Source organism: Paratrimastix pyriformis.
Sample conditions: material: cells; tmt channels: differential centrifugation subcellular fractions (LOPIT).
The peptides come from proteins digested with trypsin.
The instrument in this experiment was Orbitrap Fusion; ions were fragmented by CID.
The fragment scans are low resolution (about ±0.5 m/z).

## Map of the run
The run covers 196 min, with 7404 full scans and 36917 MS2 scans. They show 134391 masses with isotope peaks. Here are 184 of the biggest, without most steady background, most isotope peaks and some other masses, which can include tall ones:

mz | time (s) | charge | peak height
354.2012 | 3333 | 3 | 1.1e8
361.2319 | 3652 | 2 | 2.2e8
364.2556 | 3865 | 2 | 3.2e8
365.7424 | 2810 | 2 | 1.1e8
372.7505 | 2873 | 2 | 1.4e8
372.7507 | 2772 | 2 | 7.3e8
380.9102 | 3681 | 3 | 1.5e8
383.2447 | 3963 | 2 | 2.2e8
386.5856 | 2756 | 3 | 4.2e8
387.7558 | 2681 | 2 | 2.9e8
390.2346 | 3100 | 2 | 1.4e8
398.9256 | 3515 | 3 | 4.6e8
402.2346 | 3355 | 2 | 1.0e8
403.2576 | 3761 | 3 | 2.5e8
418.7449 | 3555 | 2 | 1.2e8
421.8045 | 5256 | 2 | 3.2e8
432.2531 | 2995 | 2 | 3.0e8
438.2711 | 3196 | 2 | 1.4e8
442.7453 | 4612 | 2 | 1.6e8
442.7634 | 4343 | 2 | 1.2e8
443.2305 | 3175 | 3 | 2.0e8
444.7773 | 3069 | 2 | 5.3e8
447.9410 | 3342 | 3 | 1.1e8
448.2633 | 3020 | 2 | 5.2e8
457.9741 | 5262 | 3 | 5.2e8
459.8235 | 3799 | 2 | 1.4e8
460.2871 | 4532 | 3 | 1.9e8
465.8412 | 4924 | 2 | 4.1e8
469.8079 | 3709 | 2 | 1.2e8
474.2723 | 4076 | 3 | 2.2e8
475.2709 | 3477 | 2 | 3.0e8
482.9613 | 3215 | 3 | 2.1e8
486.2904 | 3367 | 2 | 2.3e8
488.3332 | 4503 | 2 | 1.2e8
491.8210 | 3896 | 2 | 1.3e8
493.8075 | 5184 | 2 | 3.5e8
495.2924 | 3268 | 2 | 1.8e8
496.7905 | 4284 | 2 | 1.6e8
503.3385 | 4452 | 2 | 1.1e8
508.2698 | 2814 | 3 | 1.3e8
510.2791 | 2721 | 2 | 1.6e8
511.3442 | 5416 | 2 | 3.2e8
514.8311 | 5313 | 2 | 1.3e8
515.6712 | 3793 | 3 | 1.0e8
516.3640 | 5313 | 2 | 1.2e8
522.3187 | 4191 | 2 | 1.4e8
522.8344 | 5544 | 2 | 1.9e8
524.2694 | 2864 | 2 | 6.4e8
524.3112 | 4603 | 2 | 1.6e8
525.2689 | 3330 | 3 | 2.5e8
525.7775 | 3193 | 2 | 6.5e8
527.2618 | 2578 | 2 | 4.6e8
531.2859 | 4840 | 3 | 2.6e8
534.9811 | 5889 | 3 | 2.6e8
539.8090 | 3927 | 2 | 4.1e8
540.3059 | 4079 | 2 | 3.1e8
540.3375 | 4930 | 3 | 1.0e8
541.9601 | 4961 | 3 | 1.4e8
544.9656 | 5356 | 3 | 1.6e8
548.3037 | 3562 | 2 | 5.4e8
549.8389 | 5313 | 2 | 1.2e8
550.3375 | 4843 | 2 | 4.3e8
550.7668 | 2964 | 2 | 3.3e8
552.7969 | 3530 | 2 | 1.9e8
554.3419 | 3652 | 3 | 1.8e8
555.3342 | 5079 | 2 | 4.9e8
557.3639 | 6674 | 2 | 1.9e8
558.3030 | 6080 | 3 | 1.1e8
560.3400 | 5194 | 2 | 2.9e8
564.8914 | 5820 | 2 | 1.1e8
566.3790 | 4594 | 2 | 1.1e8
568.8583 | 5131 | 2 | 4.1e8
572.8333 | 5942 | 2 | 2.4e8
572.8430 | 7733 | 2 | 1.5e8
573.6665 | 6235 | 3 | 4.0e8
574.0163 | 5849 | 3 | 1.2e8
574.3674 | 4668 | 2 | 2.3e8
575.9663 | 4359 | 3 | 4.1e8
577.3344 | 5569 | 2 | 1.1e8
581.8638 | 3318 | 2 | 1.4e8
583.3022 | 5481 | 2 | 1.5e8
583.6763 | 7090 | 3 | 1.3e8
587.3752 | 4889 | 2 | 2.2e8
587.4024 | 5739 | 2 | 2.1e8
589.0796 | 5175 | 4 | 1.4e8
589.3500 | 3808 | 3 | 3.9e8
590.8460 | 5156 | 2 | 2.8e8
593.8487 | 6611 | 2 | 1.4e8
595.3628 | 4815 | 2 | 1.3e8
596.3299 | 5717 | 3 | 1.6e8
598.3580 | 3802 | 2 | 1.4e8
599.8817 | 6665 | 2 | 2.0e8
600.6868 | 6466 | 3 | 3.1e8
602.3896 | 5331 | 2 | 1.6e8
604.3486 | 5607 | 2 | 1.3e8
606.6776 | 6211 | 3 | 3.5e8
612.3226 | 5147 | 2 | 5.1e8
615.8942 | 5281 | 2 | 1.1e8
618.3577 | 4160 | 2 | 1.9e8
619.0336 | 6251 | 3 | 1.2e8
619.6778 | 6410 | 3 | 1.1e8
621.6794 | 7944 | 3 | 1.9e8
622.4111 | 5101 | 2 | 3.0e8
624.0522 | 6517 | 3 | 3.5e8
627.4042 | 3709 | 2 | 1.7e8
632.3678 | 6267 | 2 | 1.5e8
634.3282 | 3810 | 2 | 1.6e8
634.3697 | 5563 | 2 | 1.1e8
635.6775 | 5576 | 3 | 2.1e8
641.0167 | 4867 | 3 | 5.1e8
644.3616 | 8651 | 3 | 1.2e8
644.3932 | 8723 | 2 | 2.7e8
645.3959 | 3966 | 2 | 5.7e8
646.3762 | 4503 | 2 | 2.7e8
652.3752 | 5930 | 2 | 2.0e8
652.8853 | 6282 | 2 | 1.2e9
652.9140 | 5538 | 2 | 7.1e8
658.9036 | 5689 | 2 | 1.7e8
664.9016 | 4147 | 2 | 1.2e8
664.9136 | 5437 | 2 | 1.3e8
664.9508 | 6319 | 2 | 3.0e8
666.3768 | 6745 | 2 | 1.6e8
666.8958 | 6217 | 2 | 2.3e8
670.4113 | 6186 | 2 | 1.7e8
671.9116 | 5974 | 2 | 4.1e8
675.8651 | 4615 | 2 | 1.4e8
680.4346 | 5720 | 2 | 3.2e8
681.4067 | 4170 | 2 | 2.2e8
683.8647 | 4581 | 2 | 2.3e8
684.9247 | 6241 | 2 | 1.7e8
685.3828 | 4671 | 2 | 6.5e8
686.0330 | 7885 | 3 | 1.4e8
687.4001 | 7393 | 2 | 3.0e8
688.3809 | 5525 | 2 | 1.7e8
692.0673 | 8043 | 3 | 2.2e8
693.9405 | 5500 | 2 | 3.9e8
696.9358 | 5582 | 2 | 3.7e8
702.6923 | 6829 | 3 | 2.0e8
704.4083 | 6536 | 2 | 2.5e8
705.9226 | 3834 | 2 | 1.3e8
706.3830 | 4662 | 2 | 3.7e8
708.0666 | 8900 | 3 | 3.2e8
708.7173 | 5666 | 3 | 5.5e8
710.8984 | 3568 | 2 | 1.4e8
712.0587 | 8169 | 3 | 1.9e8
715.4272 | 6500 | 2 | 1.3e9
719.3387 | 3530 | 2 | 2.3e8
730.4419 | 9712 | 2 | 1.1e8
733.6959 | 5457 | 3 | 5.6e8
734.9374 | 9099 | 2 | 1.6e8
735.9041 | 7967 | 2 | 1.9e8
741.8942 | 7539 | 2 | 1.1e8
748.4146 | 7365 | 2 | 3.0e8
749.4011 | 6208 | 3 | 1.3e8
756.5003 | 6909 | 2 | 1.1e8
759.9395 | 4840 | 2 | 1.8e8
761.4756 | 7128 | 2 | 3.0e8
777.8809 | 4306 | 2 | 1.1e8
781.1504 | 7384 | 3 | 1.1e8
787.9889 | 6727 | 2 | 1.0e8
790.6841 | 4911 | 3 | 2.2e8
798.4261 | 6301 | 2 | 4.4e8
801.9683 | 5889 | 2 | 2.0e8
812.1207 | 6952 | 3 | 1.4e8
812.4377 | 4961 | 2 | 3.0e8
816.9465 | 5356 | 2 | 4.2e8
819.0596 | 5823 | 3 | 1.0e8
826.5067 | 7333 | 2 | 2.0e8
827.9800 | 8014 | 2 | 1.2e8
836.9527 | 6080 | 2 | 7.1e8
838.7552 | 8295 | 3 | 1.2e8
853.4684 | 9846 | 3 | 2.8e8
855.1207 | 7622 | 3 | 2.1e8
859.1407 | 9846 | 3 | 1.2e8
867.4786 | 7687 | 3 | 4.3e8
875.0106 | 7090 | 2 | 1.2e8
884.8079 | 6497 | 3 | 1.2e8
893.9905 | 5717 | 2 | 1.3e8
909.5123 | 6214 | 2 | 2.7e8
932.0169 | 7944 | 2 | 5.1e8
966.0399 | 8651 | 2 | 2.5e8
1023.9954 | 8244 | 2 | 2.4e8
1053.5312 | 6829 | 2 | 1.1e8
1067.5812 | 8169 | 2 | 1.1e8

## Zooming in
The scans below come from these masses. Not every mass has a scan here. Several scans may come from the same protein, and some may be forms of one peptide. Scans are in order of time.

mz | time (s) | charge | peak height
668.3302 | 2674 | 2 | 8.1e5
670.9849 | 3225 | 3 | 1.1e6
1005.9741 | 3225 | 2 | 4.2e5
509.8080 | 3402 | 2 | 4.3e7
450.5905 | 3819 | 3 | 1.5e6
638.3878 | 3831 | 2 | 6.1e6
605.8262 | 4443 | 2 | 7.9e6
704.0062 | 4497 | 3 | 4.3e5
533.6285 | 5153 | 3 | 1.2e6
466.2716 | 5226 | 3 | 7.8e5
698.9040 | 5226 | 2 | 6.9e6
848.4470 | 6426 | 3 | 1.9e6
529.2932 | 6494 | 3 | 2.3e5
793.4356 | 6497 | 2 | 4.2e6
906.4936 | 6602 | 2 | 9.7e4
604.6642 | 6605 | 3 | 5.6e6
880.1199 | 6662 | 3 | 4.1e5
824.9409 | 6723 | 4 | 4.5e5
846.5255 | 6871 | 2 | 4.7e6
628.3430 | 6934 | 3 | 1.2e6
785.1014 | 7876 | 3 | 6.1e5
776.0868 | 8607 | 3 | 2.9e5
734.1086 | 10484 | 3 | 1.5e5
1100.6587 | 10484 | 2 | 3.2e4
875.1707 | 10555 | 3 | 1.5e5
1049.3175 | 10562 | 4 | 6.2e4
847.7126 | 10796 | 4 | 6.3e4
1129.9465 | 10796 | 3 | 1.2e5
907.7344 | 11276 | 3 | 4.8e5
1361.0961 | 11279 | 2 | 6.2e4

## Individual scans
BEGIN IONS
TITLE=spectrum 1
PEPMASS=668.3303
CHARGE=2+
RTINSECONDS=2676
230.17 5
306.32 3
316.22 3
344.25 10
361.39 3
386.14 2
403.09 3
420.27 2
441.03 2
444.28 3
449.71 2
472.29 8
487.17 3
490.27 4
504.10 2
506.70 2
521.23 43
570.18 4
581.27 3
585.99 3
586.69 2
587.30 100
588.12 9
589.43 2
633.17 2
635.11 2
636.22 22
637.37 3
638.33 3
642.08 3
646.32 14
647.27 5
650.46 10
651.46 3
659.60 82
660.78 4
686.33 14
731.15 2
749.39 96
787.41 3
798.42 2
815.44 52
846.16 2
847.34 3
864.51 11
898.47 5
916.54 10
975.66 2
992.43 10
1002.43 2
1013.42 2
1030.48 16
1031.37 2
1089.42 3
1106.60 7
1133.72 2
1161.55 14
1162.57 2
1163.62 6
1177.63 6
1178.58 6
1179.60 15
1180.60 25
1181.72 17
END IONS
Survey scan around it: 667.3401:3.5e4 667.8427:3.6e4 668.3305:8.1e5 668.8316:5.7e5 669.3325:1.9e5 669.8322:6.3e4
Candidate: [TMT6plex]-NQDVETNMR
Certainty: confident
Could also be: -
Source protein: glutamate--tRNA ligase (PAPYR_6554, A0ABQ8UM84)
Peak assignments:
a1	316.22
b1	344.25
y3	420.27
a2	444.28
b2	472.29
y4	521.23
b3-NH3	570.18
b3	587.30
b3 isotope	588.12
y5	650.46
y5 isotope	651.46
prec-H2O++	659.60
b4	686.33
y6	749.39
a5	787.41
b5-NH3	798.42
b5	815.44
y7-NH3	847.34
y7	864.51
b6-H2O	898.47
b6	916.54
y8	992.43
b7	1030.48
b7 isotope	1031.37
b8	1161.55
b8 isotope	1162.57

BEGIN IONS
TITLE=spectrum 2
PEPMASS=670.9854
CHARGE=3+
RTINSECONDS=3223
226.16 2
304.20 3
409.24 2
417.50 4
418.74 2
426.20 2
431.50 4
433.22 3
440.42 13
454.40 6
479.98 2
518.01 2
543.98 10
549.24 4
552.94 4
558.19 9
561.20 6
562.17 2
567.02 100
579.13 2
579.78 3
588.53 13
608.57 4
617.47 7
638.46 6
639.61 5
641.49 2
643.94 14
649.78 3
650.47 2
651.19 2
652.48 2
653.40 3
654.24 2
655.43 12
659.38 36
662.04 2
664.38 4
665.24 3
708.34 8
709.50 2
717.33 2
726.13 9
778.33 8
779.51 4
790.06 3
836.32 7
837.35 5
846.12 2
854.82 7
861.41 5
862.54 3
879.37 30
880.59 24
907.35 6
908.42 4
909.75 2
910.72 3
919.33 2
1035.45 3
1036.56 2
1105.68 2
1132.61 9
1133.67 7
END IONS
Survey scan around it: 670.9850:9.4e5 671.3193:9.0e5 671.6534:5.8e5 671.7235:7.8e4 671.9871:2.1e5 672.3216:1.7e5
Candidate: [TMT6plex]-GYVDNTPQAQM[Oxidation]QEER
Certainty: confident
Could also be: -
Source protein: glutamate--tRNA ligase (PAPYR_6554, A0ABQ8UM84)
Peak assignments:
y2	304.20
y3	433.22
b6++	440.42
y7++	454.40
b8-H2O++	543.98
b3	549.24
b8++	552.94
y9-NH3++ or y9-H2O++	558.19
y4	561.20
y4 isotope	562.17
y9++	567.02
b9++	588.53
y10++	617.47
b4	664.38
y5	708.34
y5 isotope	709.50
b11++	726.13
b5	778.33
b5 isotope	779.51
y6	836.32
y6 isotope	837.35
b6-H2O	861.41
b6-H2O isotope	862.54
b6	879.37
y7	907.35
y7 isotope	908.42
y8	1035.45
y8 isotope	1036.56
y9	1132.61
y9 isotope	1133.67

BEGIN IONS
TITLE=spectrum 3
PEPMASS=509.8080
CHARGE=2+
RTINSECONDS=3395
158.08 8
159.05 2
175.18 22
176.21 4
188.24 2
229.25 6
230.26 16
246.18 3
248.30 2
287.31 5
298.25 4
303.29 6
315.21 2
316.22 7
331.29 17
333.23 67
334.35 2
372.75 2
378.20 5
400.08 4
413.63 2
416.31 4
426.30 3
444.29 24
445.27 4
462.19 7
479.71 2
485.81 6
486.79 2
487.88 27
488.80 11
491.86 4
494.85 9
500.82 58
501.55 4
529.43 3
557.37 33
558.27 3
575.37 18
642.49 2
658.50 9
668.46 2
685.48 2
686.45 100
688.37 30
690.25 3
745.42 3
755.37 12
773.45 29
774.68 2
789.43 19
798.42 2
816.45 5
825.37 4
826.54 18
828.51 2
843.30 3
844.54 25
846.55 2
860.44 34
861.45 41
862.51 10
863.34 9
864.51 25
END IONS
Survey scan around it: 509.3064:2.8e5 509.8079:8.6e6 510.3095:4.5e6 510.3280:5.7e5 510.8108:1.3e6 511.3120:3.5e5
Candidate: [TMT6plex]-TIIESAR
Certainty: confident
Could also be: -
Source protein: Integral membrane protein (PAPYR_933, A0ABQ8UU03)
Peak assignments:
y1-NH3	158.08
y1	175.18
y2-NH3	229.25
y2	246.18
a1	303.29
y3-H2O	315.21
y3-NH3	316.22
b1	331.29
y3	333.23
a2	416.31
b2-H2O	426.30
b2	444.29
y4	462.19
prec-H2O++	500.82
a3	529.43
b3	557.37
y5	575.37
a4	658.50
b4-H2O	668.46
b4	686.45
y6	688.37
b5	773.45
b6-H2O	826.54
b6	844.54

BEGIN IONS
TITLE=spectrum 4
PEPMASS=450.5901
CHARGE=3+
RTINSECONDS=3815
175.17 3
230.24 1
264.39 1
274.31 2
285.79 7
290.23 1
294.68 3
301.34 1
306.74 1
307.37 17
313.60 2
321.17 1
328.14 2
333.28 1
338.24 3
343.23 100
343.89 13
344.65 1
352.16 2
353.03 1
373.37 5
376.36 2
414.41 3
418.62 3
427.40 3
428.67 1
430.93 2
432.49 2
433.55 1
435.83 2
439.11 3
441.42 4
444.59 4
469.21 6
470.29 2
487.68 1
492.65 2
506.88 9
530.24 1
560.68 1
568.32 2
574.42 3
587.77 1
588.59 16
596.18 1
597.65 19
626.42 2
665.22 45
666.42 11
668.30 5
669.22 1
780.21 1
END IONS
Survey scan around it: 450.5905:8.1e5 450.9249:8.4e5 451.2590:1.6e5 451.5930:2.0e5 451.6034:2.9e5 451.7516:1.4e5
Candidate: [TMT6plex]-ALRDPVMYR
Certainty: confident
Could also be: -
Source protein: glutamate--tRNA ligase (PAPYR_6554, A0ABQ8UM84)
Peak assignments:
y1	175.17
b3++	285.79
y2	338.24
b4++	343.23
b2	414.41
b6-H2O++	432.49
b6++	441.42
prec-H2O+++	444.59
y3	469.21
y3 isotope	470.29
b7++	506.88
b8++	588.59
y5	665.22
y5 isotope	666.42

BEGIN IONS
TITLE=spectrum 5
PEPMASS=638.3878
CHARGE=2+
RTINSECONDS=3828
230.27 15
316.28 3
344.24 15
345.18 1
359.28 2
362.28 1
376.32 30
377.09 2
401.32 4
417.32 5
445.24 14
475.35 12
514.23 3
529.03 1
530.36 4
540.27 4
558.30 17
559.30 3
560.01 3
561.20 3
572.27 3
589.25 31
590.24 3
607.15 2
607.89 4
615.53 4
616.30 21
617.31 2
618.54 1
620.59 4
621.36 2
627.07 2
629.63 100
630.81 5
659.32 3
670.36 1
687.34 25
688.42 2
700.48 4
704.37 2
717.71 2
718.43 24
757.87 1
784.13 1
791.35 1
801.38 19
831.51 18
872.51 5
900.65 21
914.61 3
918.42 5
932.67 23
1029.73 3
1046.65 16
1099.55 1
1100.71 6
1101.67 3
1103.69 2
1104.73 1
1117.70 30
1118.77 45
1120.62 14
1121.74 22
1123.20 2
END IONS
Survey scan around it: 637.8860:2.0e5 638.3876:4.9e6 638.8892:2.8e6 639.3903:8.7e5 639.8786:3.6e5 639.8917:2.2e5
Candidate: [TMT6plex]-NTLENVK[TMT6plex]
Certainty: confident
Could also be: -
Source protein: Rho family small GTPase (PAPYR_1929, A0ABQ8URM4)
Peak assignments:
a1	316.28
b1	344.24
y1	376.32
a2	417.32
b2	445.24
y2	475.35
a3	530.36
b3-H2O	540.27
b3	558.30
b3 isotope	559.30
y3-NH3	572.27
y3	589.25
y3 isotope	590.24
prec-H2O++	629.63
a4	659.32
b4	687.34
b4 isotope	688.42
y4-H2O	700.48
y4	718.43
b5	801.38
y5	831.51
a6	872.51
b6	900.65
y6-H2O	914.61
y6	932.67

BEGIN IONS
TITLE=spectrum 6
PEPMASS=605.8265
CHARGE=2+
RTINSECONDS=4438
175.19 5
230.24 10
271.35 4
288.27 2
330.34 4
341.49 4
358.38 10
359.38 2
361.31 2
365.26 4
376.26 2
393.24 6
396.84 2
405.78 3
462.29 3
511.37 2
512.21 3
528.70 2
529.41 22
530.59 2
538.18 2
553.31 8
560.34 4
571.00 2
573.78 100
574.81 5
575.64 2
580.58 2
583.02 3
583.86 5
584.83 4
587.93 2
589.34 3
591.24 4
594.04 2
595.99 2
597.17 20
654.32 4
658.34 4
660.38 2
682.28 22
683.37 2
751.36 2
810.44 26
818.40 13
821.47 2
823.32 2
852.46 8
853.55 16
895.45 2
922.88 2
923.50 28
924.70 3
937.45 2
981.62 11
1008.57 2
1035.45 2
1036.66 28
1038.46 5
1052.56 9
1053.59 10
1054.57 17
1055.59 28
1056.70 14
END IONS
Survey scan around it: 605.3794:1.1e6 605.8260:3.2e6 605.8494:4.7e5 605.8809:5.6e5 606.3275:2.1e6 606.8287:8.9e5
Candidate: [TMT6plex]-YC[Carbamidomethyl]EQLLR
Certainty: confident
Could also be: -
Source protein: glutamate--tRNA ligase (PAPYR_6554, A0ABQ8UM84)
Peak assignments:
y1	175.19
y2	288.27
a1	365.26
b1	393.24
y4	529.41
y4 isotope	530.59
b2	553.31
prec-H2O++	597.17
a3	654.32
y5	658.34
b3	682.28
b3 isotope	683.37
b4	810.44
y6	818.40
b5	923.50
b6	1036.66

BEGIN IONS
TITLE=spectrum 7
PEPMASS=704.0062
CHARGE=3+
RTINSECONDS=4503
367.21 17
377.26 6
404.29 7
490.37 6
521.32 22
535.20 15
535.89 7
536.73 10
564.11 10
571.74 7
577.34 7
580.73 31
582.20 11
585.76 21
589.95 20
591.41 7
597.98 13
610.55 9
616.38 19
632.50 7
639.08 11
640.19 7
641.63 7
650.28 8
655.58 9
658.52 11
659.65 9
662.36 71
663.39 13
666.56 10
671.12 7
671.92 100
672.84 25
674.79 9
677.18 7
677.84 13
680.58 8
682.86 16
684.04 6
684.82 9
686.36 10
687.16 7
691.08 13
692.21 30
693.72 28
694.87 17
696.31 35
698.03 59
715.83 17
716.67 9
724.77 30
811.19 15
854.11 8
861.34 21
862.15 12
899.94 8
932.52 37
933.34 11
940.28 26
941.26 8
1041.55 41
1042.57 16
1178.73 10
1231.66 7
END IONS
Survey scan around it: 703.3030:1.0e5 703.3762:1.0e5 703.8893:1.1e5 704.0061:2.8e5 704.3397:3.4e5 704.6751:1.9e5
Candidate: [TMT6plex]-FLGDAQAHTEDYEQTR
Certainty: confident
Could also be: -
Source protein: Sphingomyelin phosphodiesterase (PAPYR_5773, A0ABQ8UMJ5)
Peak assignments:
b1	377.26
y3	404.29
b2	490.37
y8++	521.32
b8++ or y14-H2O+++	535.20
y9-H2O++	580.73
b9++	585.76
y9++	589.95
y10-H2O++	616.38
b10++	650.28
b4	662.36
b4 isotope	663.39
y5	696.31
prec-H2O+++	698.03
y12++	724.77
y6 or y14++	811.19
b13++	854.11
b6	861.34
b6 isotope	862.15
b7	932.52
b7 isotope	933.34
y7	940.28
y7 isotope	941.26
y8	1041.55
y8 isotope	1042.57

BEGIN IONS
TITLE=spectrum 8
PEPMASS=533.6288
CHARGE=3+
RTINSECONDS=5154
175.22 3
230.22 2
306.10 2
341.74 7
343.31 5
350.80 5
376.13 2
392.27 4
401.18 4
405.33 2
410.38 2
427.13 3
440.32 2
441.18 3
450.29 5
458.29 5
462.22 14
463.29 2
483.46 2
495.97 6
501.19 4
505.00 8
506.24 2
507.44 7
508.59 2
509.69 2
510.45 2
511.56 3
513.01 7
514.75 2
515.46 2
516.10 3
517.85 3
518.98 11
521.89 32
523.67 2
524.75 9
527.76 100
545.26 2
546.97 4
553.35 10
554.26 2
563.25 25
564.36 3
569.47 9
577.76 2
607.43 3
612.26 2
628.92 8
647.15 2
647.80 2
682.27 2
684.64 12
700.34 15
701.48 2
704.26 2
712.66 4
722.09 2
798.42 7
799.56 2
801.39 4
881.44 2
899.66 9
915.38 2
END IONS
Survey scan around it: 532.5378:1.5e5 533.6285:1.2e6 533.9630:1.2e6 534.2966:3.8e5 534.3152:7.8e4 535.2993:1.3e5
Candidate: [TMT6plex]-LPLMNTHTGVMR
Certainty: confident
Could also be: -
Source protein: Importin subunit alpha (PAPYR_3162, A0ABQ8UMY3)
Peak assignments:
y1	175.22
b1	343.31
y6++	350.80
y7++	401.18
b2	440.32
b6++	450.29
y8++	458.29
y4	462.22
y4 isotope	463.29
b7++	518.98
prec-H2O+++	527.76
b3	553.35
b3 isotope	554.26
y5	563.25
y5 isotope	564.36
b8++	569.47
y11++	628.92
y6	700.34
y6 isotope	701.48
b5	798.42
b5 isotope	799.56
y7	801.39
b6	899.66

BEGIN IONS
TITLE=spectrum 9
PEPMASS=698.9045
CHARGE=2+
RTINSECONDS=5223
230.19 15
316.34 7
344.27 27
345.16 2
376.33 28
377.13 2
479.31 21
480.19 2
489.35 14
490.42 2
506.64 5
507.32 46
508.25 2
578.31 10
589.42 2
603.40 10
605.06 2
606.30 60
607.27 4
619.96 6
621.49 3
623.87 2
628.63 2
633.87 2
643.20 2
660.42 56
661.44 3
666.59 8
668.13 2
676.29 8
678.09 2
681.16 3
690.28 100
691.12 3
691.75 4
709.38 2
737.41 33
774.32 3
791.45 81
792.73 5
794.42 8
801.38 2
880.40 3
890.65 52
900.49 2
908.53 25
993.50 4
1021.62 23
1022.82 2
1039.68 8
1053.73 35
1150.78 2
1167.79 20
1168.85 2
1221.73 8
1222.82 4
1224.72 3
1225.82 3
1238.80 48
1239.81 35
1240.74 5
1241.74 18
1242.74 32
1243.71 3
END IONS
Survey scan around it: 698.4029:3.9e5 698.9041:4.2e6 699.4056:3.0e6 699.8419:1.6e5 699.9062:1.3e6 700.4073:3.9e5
Candidate: [TMT6plex]-NYVMGNLK[TMT6plex]
Certainty: confident
Could also be: -
Source protein: Uncharacterized protein (PAPYR_10844, A0ABQ8U513)
Peak assignments:
a1	316.34
b1	344.27
y1	376.33
y1 isotope	377.13
a2	479.31
y2	489.35
b2	507.32
b2 isotope	508.25
a3	578.31
b3-NH3	589.42
y3	603.40
b3	606.30
b3 isotope	607.27
y4	660.42
y4 isotope	661.44
prec-H2O++	690.28
b4	737.41
y5	791.45
b5	794.42
a6	880.40
y6	890.65
b6	908.53
a7	993.50
b7	1021.62
y7	1053.73

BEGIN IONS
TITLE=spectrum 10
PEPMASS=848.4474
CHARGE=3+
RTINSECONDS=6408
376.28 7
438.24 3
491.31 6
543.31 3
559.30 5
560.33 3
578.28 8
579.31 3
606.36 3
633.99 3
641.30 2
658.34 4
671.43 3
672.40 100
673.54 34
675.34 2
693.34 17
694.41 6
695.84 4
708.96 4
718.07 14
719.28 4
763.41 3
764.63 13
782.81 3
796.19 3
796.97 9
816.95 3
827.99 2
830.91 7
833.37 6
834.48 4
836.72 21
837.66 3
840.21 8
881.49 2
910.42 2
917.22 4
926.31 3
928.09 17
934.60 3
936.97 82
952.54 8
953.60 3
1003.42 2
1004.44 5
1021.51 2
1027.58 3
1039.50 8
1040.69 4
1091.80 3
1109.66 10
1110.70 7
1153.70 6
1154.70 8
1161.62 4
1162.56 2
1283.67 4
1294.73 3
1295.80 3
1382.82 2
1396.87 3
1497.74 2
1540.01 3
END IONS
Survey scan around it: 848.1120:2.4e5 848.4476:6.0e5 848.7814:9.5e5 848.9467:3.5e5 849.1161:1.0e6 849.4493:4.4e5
Candidate: [TMT6plex]-DTLLPPNEPALNSTSADSDK[TMT6plex]
Certainty: confident
Could also be: -
Source protein: Integral membrane protein (PAPYR_933, A0ABQ8UU03)
Peak assignments:
y1	376.28
y2	491.31
b3	559.30
y3	578.28
y3 isotope	579.31
y10++	633.99
b4	672.40
b4 isotope	673.54
y4-H2O	675.34
y4	693.34
y4 isotope	694.41
y12++	718.07
b15-H2O++	881.49
y8-H2O	1021.51
y8	1039.50
y8 isotope	1040.69
b8	1109.66
b8 isotope	1110.70
y9	1153.70

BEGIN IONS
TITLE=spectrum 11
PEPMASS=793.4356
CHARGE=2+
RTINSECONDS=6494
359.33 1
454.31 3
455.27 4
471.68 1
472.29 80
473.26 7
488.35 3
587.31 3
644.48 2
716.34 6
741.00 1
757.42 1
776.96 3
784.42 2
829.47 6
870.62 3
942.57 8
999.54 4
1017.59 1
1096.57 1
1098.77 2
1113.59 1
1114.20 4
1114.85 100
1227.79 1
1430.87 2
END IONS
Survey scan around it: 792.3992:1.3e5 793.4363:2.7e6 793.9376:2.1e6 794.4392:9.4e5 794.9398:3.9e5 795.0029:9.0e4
Candidate: [TMT6plex]-EEVELLGDPSLR
Certainty: confident
Could also be: -
Source protein: glutamate--tRNA ligase (PAPYR_6554, A0ABQ8UM84)
Peak assignments:
b1	359.33
y4-H2O	454.31
y4-NH3	455.27
y4	472.29
y4 isotope	473.26
b2	488.35
b4	716.34
prec-H2O++	784.42
b5	829.47
y8	870.62
b6	942.57
b8-H2O	1096.57
y10	1098.77
b8	1114.85

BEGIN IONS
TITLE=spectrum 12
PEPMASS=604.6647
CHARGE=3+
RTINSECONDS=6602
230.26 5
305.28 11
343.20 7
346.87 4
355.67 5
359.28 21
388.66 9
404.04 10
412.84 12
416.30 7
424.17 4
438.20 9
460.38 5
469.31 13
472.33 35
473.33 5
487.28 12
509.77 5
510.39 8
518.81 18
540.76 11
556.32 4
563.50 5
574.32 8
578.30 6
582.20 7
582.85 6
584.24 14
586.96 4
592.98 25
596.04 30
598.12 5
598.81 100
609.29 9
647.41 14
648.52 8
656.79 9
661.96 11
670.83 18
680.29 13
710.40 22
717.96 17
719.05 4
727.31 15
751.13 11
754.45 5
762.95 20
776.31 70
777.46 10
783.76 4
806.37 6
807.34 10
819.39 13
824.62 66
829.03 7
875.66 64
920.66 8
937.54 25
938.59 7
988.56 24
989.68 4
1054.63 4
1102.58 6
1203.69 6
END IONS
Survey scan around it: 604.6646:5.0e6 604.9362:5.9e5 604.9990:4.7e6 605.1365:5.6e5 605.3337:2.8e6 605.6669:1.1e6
Candidate: [TMT6plex]-WAC[Carbamidomethyl]EVLNTHLALR
Certainty: confident
Could also be: -
Source protein: glutamate--tRNA ligase (PAPYR_6554, A0ABQ8UM84)
Peak assignments:
y5++	305.28
y6++	355.67
y3	359.28
b4++	388.66
y7++	412.84
b1	416.30
b5++	438.20
y8++ or b2-H2O	469.31
y4	472.33
y4 isotope	473.33
b2	487.28
y9++	518.81
y10-H2O++	574.32
prec-H2O+++	598.81
y5	609.29
b3	647.41
b3 isotope	648.52
b9-H2O++	661.96
b9++	670.83
y6	710.40
b10++	727.31
b11++	762.95
b4	776.31
b4 isotope	777.46
b12++	819.39
y7	824.62
y8	937.54
y8 isotope	938.59
b6	988.56
b6 isotope	989.68
b7	1102.58
b8	1203.69

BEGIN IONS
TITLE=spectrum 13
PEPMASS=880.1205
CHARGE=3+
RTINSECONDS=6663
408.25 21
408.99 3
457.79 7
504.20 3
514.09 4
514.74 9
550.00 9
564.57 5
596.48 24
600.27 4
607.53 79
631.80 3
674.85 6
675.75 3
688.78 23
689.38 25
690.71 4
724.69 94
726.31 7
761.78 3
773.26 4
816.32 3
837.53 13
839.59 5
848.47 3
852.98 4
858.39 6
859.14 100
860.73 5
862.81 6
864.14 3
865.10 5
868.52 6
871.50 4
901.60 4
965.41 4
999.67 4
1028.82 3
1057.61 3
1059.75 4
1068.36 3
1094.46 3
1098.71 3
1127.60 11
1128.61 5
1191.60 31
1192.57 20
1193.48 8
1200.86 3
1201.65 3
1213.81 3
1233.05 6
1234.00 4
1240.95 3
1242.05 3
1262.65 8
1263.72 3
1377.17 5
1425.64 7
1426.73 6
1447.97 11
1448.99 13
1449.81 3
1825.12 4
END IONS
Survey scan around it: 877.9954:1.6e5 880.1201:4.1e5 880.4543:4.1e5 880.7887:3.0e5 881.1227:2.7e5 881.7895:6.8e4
Candidate: [TMT6plex]-LK[TMT6plex]DVIADYAPEQAM[Oxidation]DDVDR
Certainty: confident
Could also be: -
Source protein: Uncharacterized protein (PAPYR_10844, A0ABQ8U513)
Peak assignments:
b3++	408.25
y4	504.20
b5++	514.74
b6++	550.00
y10++	596.48
b7++	607.53
y11++	631.80
b8++	689.38
b9++	724.69
b10++	773.26
y7 or b11++	837.53
b12++	901.60
y8	965.41
b15++	1068.36
y9	1094.46
b6	1098.71
y10	1191.60
y10 isotope	1192.57
b7	1213.81
y11	1262.65
y11 isotope	1263.72
y12	1425.64
y12 isotope	1426.73
b9	1447.97

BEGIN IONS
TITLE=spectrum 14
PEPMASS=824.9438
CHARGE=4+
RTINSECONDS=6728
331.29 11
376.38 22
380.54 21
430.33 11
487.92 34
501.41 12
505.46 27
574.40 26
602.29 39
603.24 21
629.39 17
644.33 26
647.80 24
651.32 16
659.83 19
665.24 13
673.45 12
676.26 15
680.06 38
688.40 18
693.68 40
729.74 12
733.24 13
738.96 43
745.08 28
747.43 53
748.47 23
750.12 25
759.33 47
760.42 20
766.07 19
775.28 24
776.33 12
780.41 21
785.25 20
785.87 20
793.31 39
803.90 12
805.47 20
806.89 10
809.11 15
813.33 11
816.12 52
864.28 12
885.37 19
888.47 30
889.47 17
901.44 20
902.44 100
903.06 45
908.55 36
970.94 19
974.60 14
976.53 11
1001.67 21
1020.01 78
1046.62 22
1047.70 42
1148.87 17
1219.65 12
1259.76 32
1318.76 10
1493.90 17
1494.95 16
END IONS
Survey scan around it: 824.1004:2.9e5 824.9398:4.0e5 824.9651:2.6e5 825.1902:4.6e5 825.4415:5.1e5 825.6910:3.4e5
Candidate: [TMT6plex]-AEVDMLLGSNPHYAALQPADREDVVK[TMT6plex]
Certainty: confident
Could also be: -
Source protein: FF domain-containing protein (PAPYR_6198, A0ABQ8UIQ2)
Peak assignments:
y1	376.38
b2	430.33
y6++	487.92
a3 or b7++	501.41
y3	574.40
y14+++	602.29
y9++	629.39
b4	644.33
y15+++	647.80
y16+++	680.06
y10++	693.68
y11++	750.12
y19+++	766.07
b5	775.28
b5 isotope	776.33
y20+++	803.90
b14++ or b22-H2O+++	864.28
y22+++	885.37
b6	888.47
b6 isotope	889.47
y14++	902.44
b23+++	908.55
y15++	970.94
y6	974.60
b7	1001.67
y16++	1020.01
y19++	1148.87
b10	1259.76
b12	1493.90
b12 isotope	1494.95

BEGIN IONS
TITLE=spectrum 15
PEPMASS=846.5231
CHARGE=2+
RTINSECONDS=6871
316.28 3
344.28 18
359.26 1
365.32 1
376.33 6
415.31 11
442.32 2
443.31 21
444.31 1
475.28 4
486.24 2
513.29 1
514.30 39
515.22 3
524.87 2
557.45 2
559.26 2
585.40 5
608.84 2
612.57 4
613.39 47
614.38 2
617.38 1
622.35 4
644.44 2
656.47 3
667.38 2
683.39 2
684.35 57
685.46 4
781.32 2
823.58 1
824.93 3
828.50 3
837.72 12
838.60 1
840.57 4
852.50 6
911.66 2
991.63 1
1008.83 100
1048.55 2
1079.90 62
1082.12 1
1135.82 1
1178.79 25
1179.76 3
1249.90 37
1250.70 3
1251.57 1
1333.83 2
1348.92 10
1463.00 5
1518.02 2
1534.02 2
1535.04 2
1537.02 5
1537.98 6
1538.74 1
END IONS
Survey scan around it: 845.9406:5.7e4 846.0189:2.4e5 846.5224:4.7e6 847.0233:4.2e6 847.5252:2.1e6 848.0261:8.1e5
Candidate: unknown

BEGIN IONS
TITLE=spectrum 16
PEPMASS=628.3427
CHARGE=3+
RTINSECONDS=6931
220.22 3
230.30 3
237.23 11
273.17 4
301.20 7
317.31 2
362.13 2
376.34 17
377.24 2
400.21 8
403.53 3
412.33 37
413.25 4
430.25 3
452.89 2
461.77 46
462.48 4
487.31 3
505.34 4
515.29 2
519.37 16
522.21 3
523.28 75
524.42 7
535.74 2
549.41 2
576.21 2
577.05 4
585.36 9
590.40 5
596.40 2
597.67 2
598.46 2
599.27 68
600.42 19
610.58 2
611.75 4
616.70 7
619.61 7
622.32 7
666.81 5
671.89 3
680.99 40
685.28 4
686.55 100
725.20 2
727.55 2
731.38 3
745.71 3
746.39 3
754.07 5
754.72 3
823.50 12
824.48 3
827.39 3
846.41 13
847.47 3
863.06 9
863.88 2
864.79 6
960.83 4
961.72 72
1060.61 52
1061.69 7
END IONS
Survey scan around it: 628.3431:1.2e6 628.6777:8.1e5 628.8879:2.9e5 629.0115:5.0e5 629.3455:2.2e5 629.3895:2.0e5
Candidate: [TMT6plex]-SLGIMDDVHYFK[TMT6plex]
Certainty: confident
Could also be: -
Source protein: Integral membrane protein (PAPYR_933, A0ABQ8UU03)
Peak assignments:
b1	317.31
y1	376.34
y1 isotope	377.24
y4++ or b2-H2O	412.33
b2	430.25
y5++	461.77
b3	487.31
y2-H2O	505.34
y6++	519.37
y2	523.28
y2 isotope	524.42
y7++	577.05
b9++	599.27
b10++	680.99
y3	686.55
b5	731.38
y4	823.50
y4 isotope	824.48
b6	846.41
b6 isotope	847.47
b7	961.72
b8	1060.61
b8 isotope	1061.69

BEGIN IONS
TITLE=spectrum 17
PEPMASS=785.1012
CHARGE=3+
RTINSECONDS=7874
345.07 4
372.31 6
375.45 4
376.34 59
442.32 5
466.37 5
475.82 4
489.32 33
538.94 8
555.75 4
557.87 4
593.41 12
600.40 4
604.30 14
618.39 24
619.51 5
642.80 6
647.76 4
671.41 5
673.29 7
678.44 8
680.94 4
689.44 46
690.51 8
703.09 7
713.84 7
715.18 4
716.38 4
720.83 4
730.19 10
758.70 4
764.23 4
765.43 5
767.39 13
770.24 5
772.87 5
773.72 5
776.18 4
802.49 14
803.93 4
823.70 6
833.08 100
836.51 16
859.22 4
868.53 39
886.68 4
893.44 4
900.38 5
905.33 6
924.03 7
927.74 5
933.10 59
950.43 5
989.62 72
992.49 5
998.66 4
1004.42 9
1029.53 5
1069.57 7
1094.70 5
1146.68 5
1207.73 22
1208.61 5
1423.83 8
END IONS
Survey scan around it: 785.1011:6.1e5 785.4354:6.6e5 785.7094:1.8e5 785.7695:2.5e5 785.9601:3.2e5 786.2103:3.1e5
Candidate: [TMT6plex]-VLC[Carbamidomethyl]AYGGSGISEQIAELK[TMT6plex]
Certainty: confident
Could also be: -
Source protein: RNA helicase (PAPYR_739, A0ABQ8UYT1)
Peak assignments:
y1	376.34
b2	442.32
y2	489.32
y3-H2O	600.40
b10++	604.30
y3	618.39
y3 isotope	619.51
y4-H2O	671.41
b4	673.29
y4	689.44
y4 isotope	690.51
b13-H2O++	767.39
y5	802.49
b14++	833.08
b5	836.51
b15++	868.53
b6	893.44
b16++	933.10
b7	950.43
b17++	989.62
y17-H2O++ or y17-NH3++	1004.42
b9	1094.70
y8	1146.68
b10	1207.73
b10 isotope	1208.61
b12	1423.83

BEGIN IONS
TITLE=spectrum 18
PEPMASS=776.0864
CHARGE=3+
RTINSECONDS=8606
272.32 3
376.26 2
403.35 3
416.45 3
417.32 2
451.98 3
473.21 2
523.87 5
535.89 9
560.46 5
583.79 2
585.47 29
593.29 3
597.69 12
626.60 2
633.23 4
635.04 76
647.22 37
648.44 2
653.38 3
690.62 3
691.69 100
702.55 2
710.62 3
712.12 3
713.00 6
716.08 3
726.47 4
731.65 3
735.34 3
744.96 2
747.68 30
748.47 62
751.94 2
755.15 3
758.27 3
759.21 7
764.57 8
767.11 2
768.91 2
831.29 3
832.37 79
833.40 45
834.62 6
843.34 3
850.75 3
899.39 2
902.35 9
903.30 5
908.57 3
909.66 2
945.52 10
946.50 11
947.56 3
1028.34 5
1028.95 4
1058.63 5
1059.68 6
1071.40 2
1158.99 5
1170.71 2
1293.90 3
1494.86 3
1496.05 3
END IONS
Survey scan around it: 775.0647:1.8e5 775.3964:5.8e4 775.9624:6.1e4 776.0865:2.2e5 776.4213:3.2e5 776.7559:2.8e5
Candidate: [TMT6plex]-SEGGAAEAPAVVLLPFGQMPR
Certainty: confident
Could also be: -
Source protein: Ribonucleases P/MRP protein subunit RPP40 (PAPYR_2022, A0ABQ8URI4)
Peak assignments:
y2	272.32
y3	403.35
b10++	535.89
b4	560.46
b11++	585.47
b12++	635.04
b13++	691.69
b6	702.55
y13++	713.00
y6	735.34
b7	831.29
y7	832.37
y7 isotope	833.40
b8	902.35
b8 isotope	903.30
y8	945.52
y9	1058.63
b14	1494.86
y14	1496.05

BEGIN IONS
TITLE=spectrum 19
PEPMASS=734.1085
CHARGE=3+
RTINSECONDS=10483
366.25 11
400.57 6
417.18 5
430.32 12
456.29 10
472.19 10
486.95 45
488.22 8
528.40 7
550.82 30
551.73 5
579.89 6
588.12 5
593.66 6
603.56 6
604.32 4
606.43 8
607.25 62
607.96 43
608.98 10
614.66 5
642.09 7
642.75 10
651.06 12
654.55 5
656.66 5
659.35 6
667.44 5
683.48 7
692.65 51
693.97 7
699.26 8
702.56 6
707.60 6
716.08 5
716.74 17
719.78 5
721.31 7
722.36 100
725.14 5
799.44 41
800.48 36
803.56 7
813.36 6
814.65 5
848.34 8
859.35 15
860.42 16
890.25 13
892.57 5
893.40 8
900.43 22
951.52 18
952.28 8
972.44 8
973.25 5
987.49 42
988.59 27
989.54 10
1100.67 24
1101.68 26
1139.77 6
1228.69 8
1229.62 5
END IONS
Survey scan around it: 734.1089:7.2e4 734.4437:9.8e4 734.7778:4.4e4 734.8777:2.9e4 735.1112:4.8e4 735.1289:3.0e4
Candidate: [TMT6plex]-LLFQQLQISTPMVALLR
Certainty: confident
Could also be: -
Source protein: Importin subunit alpha (PAPYR_3162, A0ABQ8UMY3)
Peak assignments:
b4++	366.25
b5++	430.32
b2	456.29
y4	472.19
b6++	486.95
y10++	550.82
b8++	607.25
b9++	651.06
b10-H2O++	692.65
y6	702.56
y7	799.44
b5	859.35
y8 or b14++	900.43
b6	972.44
b6 isotope	973.25
y9	987.49
y9 isotope	988.59
y10 or b7	1100.67
y11	1228.69
y11 isotope	1229.62

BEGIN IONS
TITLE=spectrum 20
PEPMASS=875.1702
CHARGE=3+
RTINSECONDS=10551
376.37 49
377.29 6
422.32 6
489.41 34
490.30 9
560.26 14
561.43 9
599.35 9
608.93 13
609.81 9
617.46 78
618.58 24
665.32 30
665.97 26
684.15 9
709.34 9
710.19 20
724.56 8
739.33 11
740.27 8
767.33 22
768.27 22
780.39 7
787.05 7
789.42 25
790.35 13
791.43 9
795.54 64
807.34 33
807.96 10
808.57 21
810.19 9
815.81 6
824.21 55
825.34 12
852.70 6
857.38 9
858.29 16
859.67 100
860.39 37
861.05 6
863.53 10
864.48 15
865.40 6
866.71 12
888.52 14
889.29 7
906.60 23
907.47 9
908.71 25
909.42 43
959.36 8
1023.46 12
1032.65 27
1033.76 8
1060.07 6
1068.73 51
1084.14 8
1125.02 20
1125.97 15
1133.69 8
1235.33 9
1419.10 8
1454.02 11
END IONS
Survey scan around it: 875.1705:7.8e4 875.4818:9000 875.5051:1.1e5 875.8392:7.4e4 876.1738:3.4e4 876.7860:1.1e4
Candidate: [TMT6plex]-TFM[Oxidation]VAPQLTLADLAVW[Trp->Kynurenin]GALK[TMT6plex]
Certainty: fairly confident
Could also be: -
Source protein: glutamate--tRNA ligase (PAPYR_6554, A0ABQ8UM84)
Peak assignments:
y1	376.37
y1 isotope	377.29
y2	489.41
y2 isotope	490.30
y4-H2O	599.35
y4	617.46
y4 isotope	618.58
b11++	710.19
b4	724.56
y5-H2O	789.42
y5-H2O isotope	790.35
b5	795.54
y5	807.34
b13++	824.21
b14++	859.67
a6	864.48
y14++	866.71
y6-H2O	888.52
y6	906.60
y6 isotope	907.47
b15++	909.42
b17++	1032.65
b8	1133.69

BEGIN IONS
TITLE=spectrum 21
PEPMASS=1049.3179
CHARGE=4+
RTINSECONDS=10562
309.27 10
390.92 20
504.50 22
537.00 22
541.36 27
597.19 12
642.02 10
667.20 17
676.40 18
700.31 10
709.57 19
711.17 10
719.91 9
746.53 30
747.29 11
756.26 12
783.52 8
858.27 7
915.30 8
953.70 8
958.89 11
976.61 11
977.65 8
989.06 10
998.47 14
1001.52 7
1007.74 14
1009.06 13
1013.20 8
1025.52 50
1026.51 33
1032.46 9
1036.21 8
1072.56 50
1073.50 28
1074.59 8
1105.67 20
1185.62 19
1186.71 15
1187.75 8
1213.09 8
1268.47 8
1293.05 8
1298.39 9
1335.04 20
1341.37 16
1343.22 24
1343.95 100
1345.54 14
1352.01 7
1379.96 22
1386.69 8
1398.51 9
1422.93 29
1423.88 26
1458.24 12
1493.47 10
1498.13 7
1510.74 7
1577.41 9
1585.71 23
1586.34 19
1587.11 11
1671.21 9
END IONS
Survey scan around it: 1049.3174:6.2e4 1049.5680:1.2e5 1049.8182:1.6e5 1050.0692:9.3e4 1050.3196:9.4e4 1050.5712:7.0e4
Candidate: [TMT6plex]-VLVPAASSAPASASAPFLTQLITGSVNGTALPQC[Carbamidomethyl]LAQAER
Certainty: tentative
Could also be: -
Source protein: Uroporphyrinogen-III synthase (PAPYR_9545, A0ABQ8UAR6), if the peptide is right
Peak assignments:
b6++	390.92
y9++	537.00
b3	541.36
b13++	676.40
b5	709.57
b14++	719.91
y16++	858.27
b9	1025.52
b9 isotope	1026.51
y9	1072.56
y9 isotope	1073.50
y10	1185.62
y10 isotope	1186.71
y25++	1343.22
y28++	1458.24
y14-H2O	1510.74
y31++	1585.71

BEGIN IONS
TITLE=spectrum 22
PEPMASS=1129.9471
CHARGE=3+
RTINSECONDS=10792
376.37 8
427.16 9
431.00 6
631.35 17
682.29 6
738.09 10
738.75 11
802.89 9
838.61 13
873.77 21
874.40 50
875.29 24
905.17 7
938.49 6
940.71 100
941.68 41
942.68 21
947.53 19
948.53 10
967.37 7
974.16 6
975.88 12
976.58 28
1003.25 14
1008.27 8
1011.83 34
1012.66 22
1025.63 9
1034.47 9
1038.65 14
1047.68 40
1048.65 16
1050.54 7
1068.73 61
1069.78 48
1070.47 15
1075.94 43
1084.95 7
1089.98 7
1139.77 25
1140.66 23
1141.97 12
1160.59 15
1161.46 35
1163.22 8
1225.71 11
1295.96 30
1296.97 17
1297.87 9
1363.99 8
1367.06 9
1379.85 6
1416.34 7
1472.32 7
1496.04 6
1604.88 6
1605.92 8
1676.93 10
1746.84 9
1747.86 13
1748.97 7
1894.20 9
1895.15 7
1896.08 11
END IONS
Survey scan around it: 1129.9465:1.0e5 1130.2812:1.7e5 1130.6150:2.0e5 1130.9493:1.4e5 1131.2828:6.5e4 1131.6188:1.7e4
Candidate: [TMT6plex]-SLSNLC[Carbamidomethyl]VDDELEAAFGAAGVAQPLVALAK[TMT6plex]
Certainty: fairly confident
Could also be: -
Source protein: Importin subunit alpha (PAPYR_3162, A0ABQ8UMY3)
Peak assignments:
y1	376.37
b4	631.35
b12++	802.89
b13++	838.61
b14++	874.40
b15-H2O++	938.49
y7	940.71
y7 isotope	941.68
b15++	947.53
b16++	975.88
b17++	1011.83
y8	1068.73
y8 isotope	1069.78
b19++	1075.94
y9	1139.77
y9 isotope	1140.66
b21++	1160.59
y11	1295.96
y11 isotope	1296.97
y12	1367.06
b12	1604.88
b14	1746.84
y18-NH3	1896.08

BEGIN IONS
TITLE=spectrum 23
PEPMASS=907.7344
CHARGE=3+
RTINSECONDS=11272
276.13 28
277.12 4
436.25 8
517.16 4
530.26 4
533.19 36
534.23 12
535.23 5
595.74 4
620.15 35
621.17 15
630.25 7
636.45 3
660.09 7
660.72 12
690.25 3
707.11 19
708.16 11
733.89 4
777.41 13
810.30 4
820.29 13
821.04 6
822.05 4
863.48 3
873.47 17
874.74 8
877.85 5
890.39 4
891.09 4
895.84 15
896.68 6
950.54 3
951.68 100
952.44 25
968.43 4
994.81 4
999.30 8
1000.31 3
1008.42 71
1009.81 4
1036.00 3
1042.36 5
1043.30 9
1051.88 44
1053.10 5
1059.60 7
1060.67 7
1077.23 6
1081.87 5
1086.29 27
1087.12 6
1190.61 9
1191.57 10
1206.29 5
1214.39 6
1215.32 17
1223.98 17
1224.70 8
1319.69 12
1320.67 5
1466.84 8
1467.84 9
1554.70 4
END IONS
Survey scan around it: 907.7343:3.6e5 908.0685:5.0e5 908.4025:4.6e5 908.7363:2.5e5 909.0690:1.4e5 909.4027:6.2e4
Candidate: [TMT6plex]-ASEIDQWMEFSSNFLSSPC[Carbamidomethyl]PC[Carbamidomethyl]
Certainty: confident
Could also be: -
Source protein: glutamate--tRNA ligase (PAPYR_6554, A0ABQ8UM84)
Peak assignments:
y2	276.13
y3	436.25
b3	517.16
y4	533.19
y4 isotope	534.23
y5	620.15
y5 isotope	621.17
b4	630.25
y6	707.11
y6 isotope	708.16
b10++	733.89
b11++	777.41
y7	820.29
b12++	821.04
b6	873.47
b13++	877.85
b14++	951.68
b15++	1008.42
b16++	1051.88
b7	1059.60
b17-H2O++	1086.29
b8	1190.61
b19++	1223.98
b9	1319.69
b9 isotope	1320.67
b10	1466.84

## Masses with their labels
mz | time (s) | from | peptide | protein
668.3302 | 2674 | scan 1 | [TMT6plex]-NQDVETNMR | glutamate--tRNA ligase (A0ABQ8UM84)
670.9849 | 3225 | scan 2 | [TMT6plex]-GYVDNTPQAQM[Oxidation]QEER | glutamate--tRNA ligase (A0ABQ8UM84)
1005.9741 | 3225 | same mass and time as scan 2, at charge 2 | [TMT6plex]-GYVDNTPQAQM[Oxidation]QEER | glutamate--tRNA ligase (A0ABQ8UM84)
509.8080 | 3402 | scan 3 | [TMT6plex]-TIIESAR | Integral membrane protein (A0ABQ8UU03)
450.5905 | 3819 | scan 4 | [TMT6plex]-ALRDPVMYR | glutamate--tRNA ligase (A0ABQ8UM84)
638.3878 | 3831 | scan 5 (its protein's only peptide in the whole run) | [TMT6plex]-NTLENVK[TMT6plex] | Rho family small GTPase (A0ABQ8URM4) (rests on one peptide)
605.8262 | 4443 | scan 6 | [TMT6plex]-YC[Carbamidomethyl]EQLLR | glutamate--tRNA ligase (A0ABQ8UM84)
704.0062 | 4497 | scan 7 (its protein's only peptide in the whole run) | [TMT6plex]-FLGDAQAHTEDYEQTR | Sphingomyelin phosphodiesterase (A0ABQ8UMJ5) (rests on one peptide)
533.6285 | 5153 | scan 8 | [TMT6plex]-LPLMNTHTGVMR | Importin subunit alpha (A0ABQ8UMY3)
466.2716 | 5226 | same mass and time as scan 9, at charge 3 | [TMT6plex]-NYVMGNLK[TMT6plex] | Uncharacterized protein (A0ABQ8U513)
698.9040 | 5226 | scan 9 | [TMT6plex]-NYVMGNLK[TMT6plex] | Uncharacterized protein (A0ABQ8U513)
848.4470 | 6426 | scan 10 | [TMT6plex]-DTLLPPNEPALNSTSADSDK[TMT6plex] | Integral membrane protein (A0ABQ8UU03)
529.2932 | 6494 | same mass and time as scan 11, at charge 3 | [TMT6plex]-EEVELLGDPSLR | glutamate--tRNA ligase (A0ABQ8UM84)
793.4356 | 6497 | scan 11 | [TMT6plex]-EEVELLGDPSLR | glutamate--tRNA ligase (A0ABQ8UM84)
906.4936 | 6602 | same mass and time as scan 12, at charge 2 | [TMT6plex]-WAC[Carbamidomethyl]EVLNTHLALR | glutamate--tRNA ligase (A0ABQ8UM84)
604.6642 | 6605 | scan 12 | [TMT6plex]-WAC[Carbamidomethyl]EVLNTHLALR | glutamate--tRNA ligase (A0ABQ8UM84)
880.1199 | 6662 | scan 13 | [TMT6plex]-LK[TMT6plex]DVIADYAPEQAM[Oxidation]DDVDR | Uncharacterized protein (A0ABQ8U513)
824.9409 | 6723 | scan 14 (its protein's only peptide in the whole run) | [TMT6plex]-AEVDMLLGSNPHYAALQPADREDVVK[TMT6plex] | FF domain-containing protein (A0ABQ8UIQ2) (rests on one peptide)
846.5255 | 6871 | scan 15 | unassigned | -
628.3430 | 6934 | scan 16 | [TMT6plex]-SLGIMDDVHYFK[TMT6plex] | Integral membrane protein (A0ABQ8UU03)
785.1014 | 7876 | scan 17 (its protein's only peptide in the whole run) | [TMT6plex]-VLC[Carbamidomethyl]AYGGSGISEQIAELK[TMT6plex] | RNA helicase (A0ABQ8UYT1) (rests on one peptide)
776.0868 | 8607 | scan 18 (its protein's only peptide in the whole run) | [TMT6plex]-SEGGAAEAPAVVLLPFGQMPR | Ribonucleases P/MRP protein subunit RPP40 (A0ABQ8URI4) (rests on one peptide)
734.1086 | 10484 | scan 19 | [TMT6plex]-LLFQQLQISTPMVALLR | Importin subunit alpha (A0ABQ8UMY3)
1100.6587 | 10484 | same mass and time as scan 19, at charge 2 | [TMT6plex]-LLFQQLQISTPMVALLR | Importin subunit alpha (A0ABQ8UMY3)
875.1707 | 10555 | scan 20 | [TMT6plex]-TFM[Oxidation]VAPQLTLADLAVW[Trp->Kynurenin]GALK[TMT6plex] | glutamate--tRNA ligase (A0ABQ8UM84)
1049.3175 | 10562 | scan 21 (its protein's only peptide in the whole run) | [TMT6plex]-VLVPAASSAPASASAPFLTQLITGSVNGTALPQC[Carbamidomethyl]LAQAER (uncertain) | Uroporphyrinogen-III synthase (A0ABQ8UAR6), if the peptide is right (rests on one peptide)
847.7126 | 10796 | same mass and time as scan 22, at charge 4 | [TMT6plex]-SLSNLC[Carbamidomethyl]VDDELEAAFGAAGVAQPLVALAK[TMT6plex] | Importin subunit alpha (A0ABQ8UMY3)
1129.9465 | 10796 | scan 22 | [TMT6plex]-SLSNLC[Carbamidomethyl]VDDELEAAFGAAGVAQPLVALAK[TMT6plex] | Importin subunit alpha (A0ABQ8UMY3)
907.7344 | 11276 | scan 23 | [TMT6plex]-ASEIDQWMEFSSNFLSSPC[Carbamidomethyl]PC[Carbamidomethyl] | glutamate--tRNA ligase (A0ABQ8UM84)
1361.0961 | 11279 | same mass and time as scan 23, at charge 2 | [TMT6plex]-ASEIDQWMEFSSNFLSSPC[Carbamidomethyl]PC[Carbamidomethyl] | glutamate--tRNA ligase (A0ABQ8UM84)

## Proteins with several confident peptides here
- Scans 1, 2, 4, 6, 11, 12, 20 and 23: 8 peptides of glutamate--tRNA ligase (PAPYR_6554, A0ABQ8UM84). These scans cover residues 66-86, 95-127, 324-330, 334-348, 358-366, 395-403 and 695-706 of its 756 residues.
- Scans 3, 10 and 16: 3 peptides of Integral membrane protein (PAPYR_933, A0ABQ8UU03). These scans cover residues 38-49, 81-100 and 327-333 of its 399 residues.
- Scans 8, 19 and 22: 3 peptides of Importin subunit alpha (PAPYR_3162, A0ABQ8UMY3). These scans cover residues 50-66, 263-291 and 337-348 of its 513 residues.
- Scans 9 and 13: 2 peptides of Uncharacterized protein (PAPYR_10844, A0ABQ8U513). These scans cover residues 124-142 and 328-335 of its 1314 residues.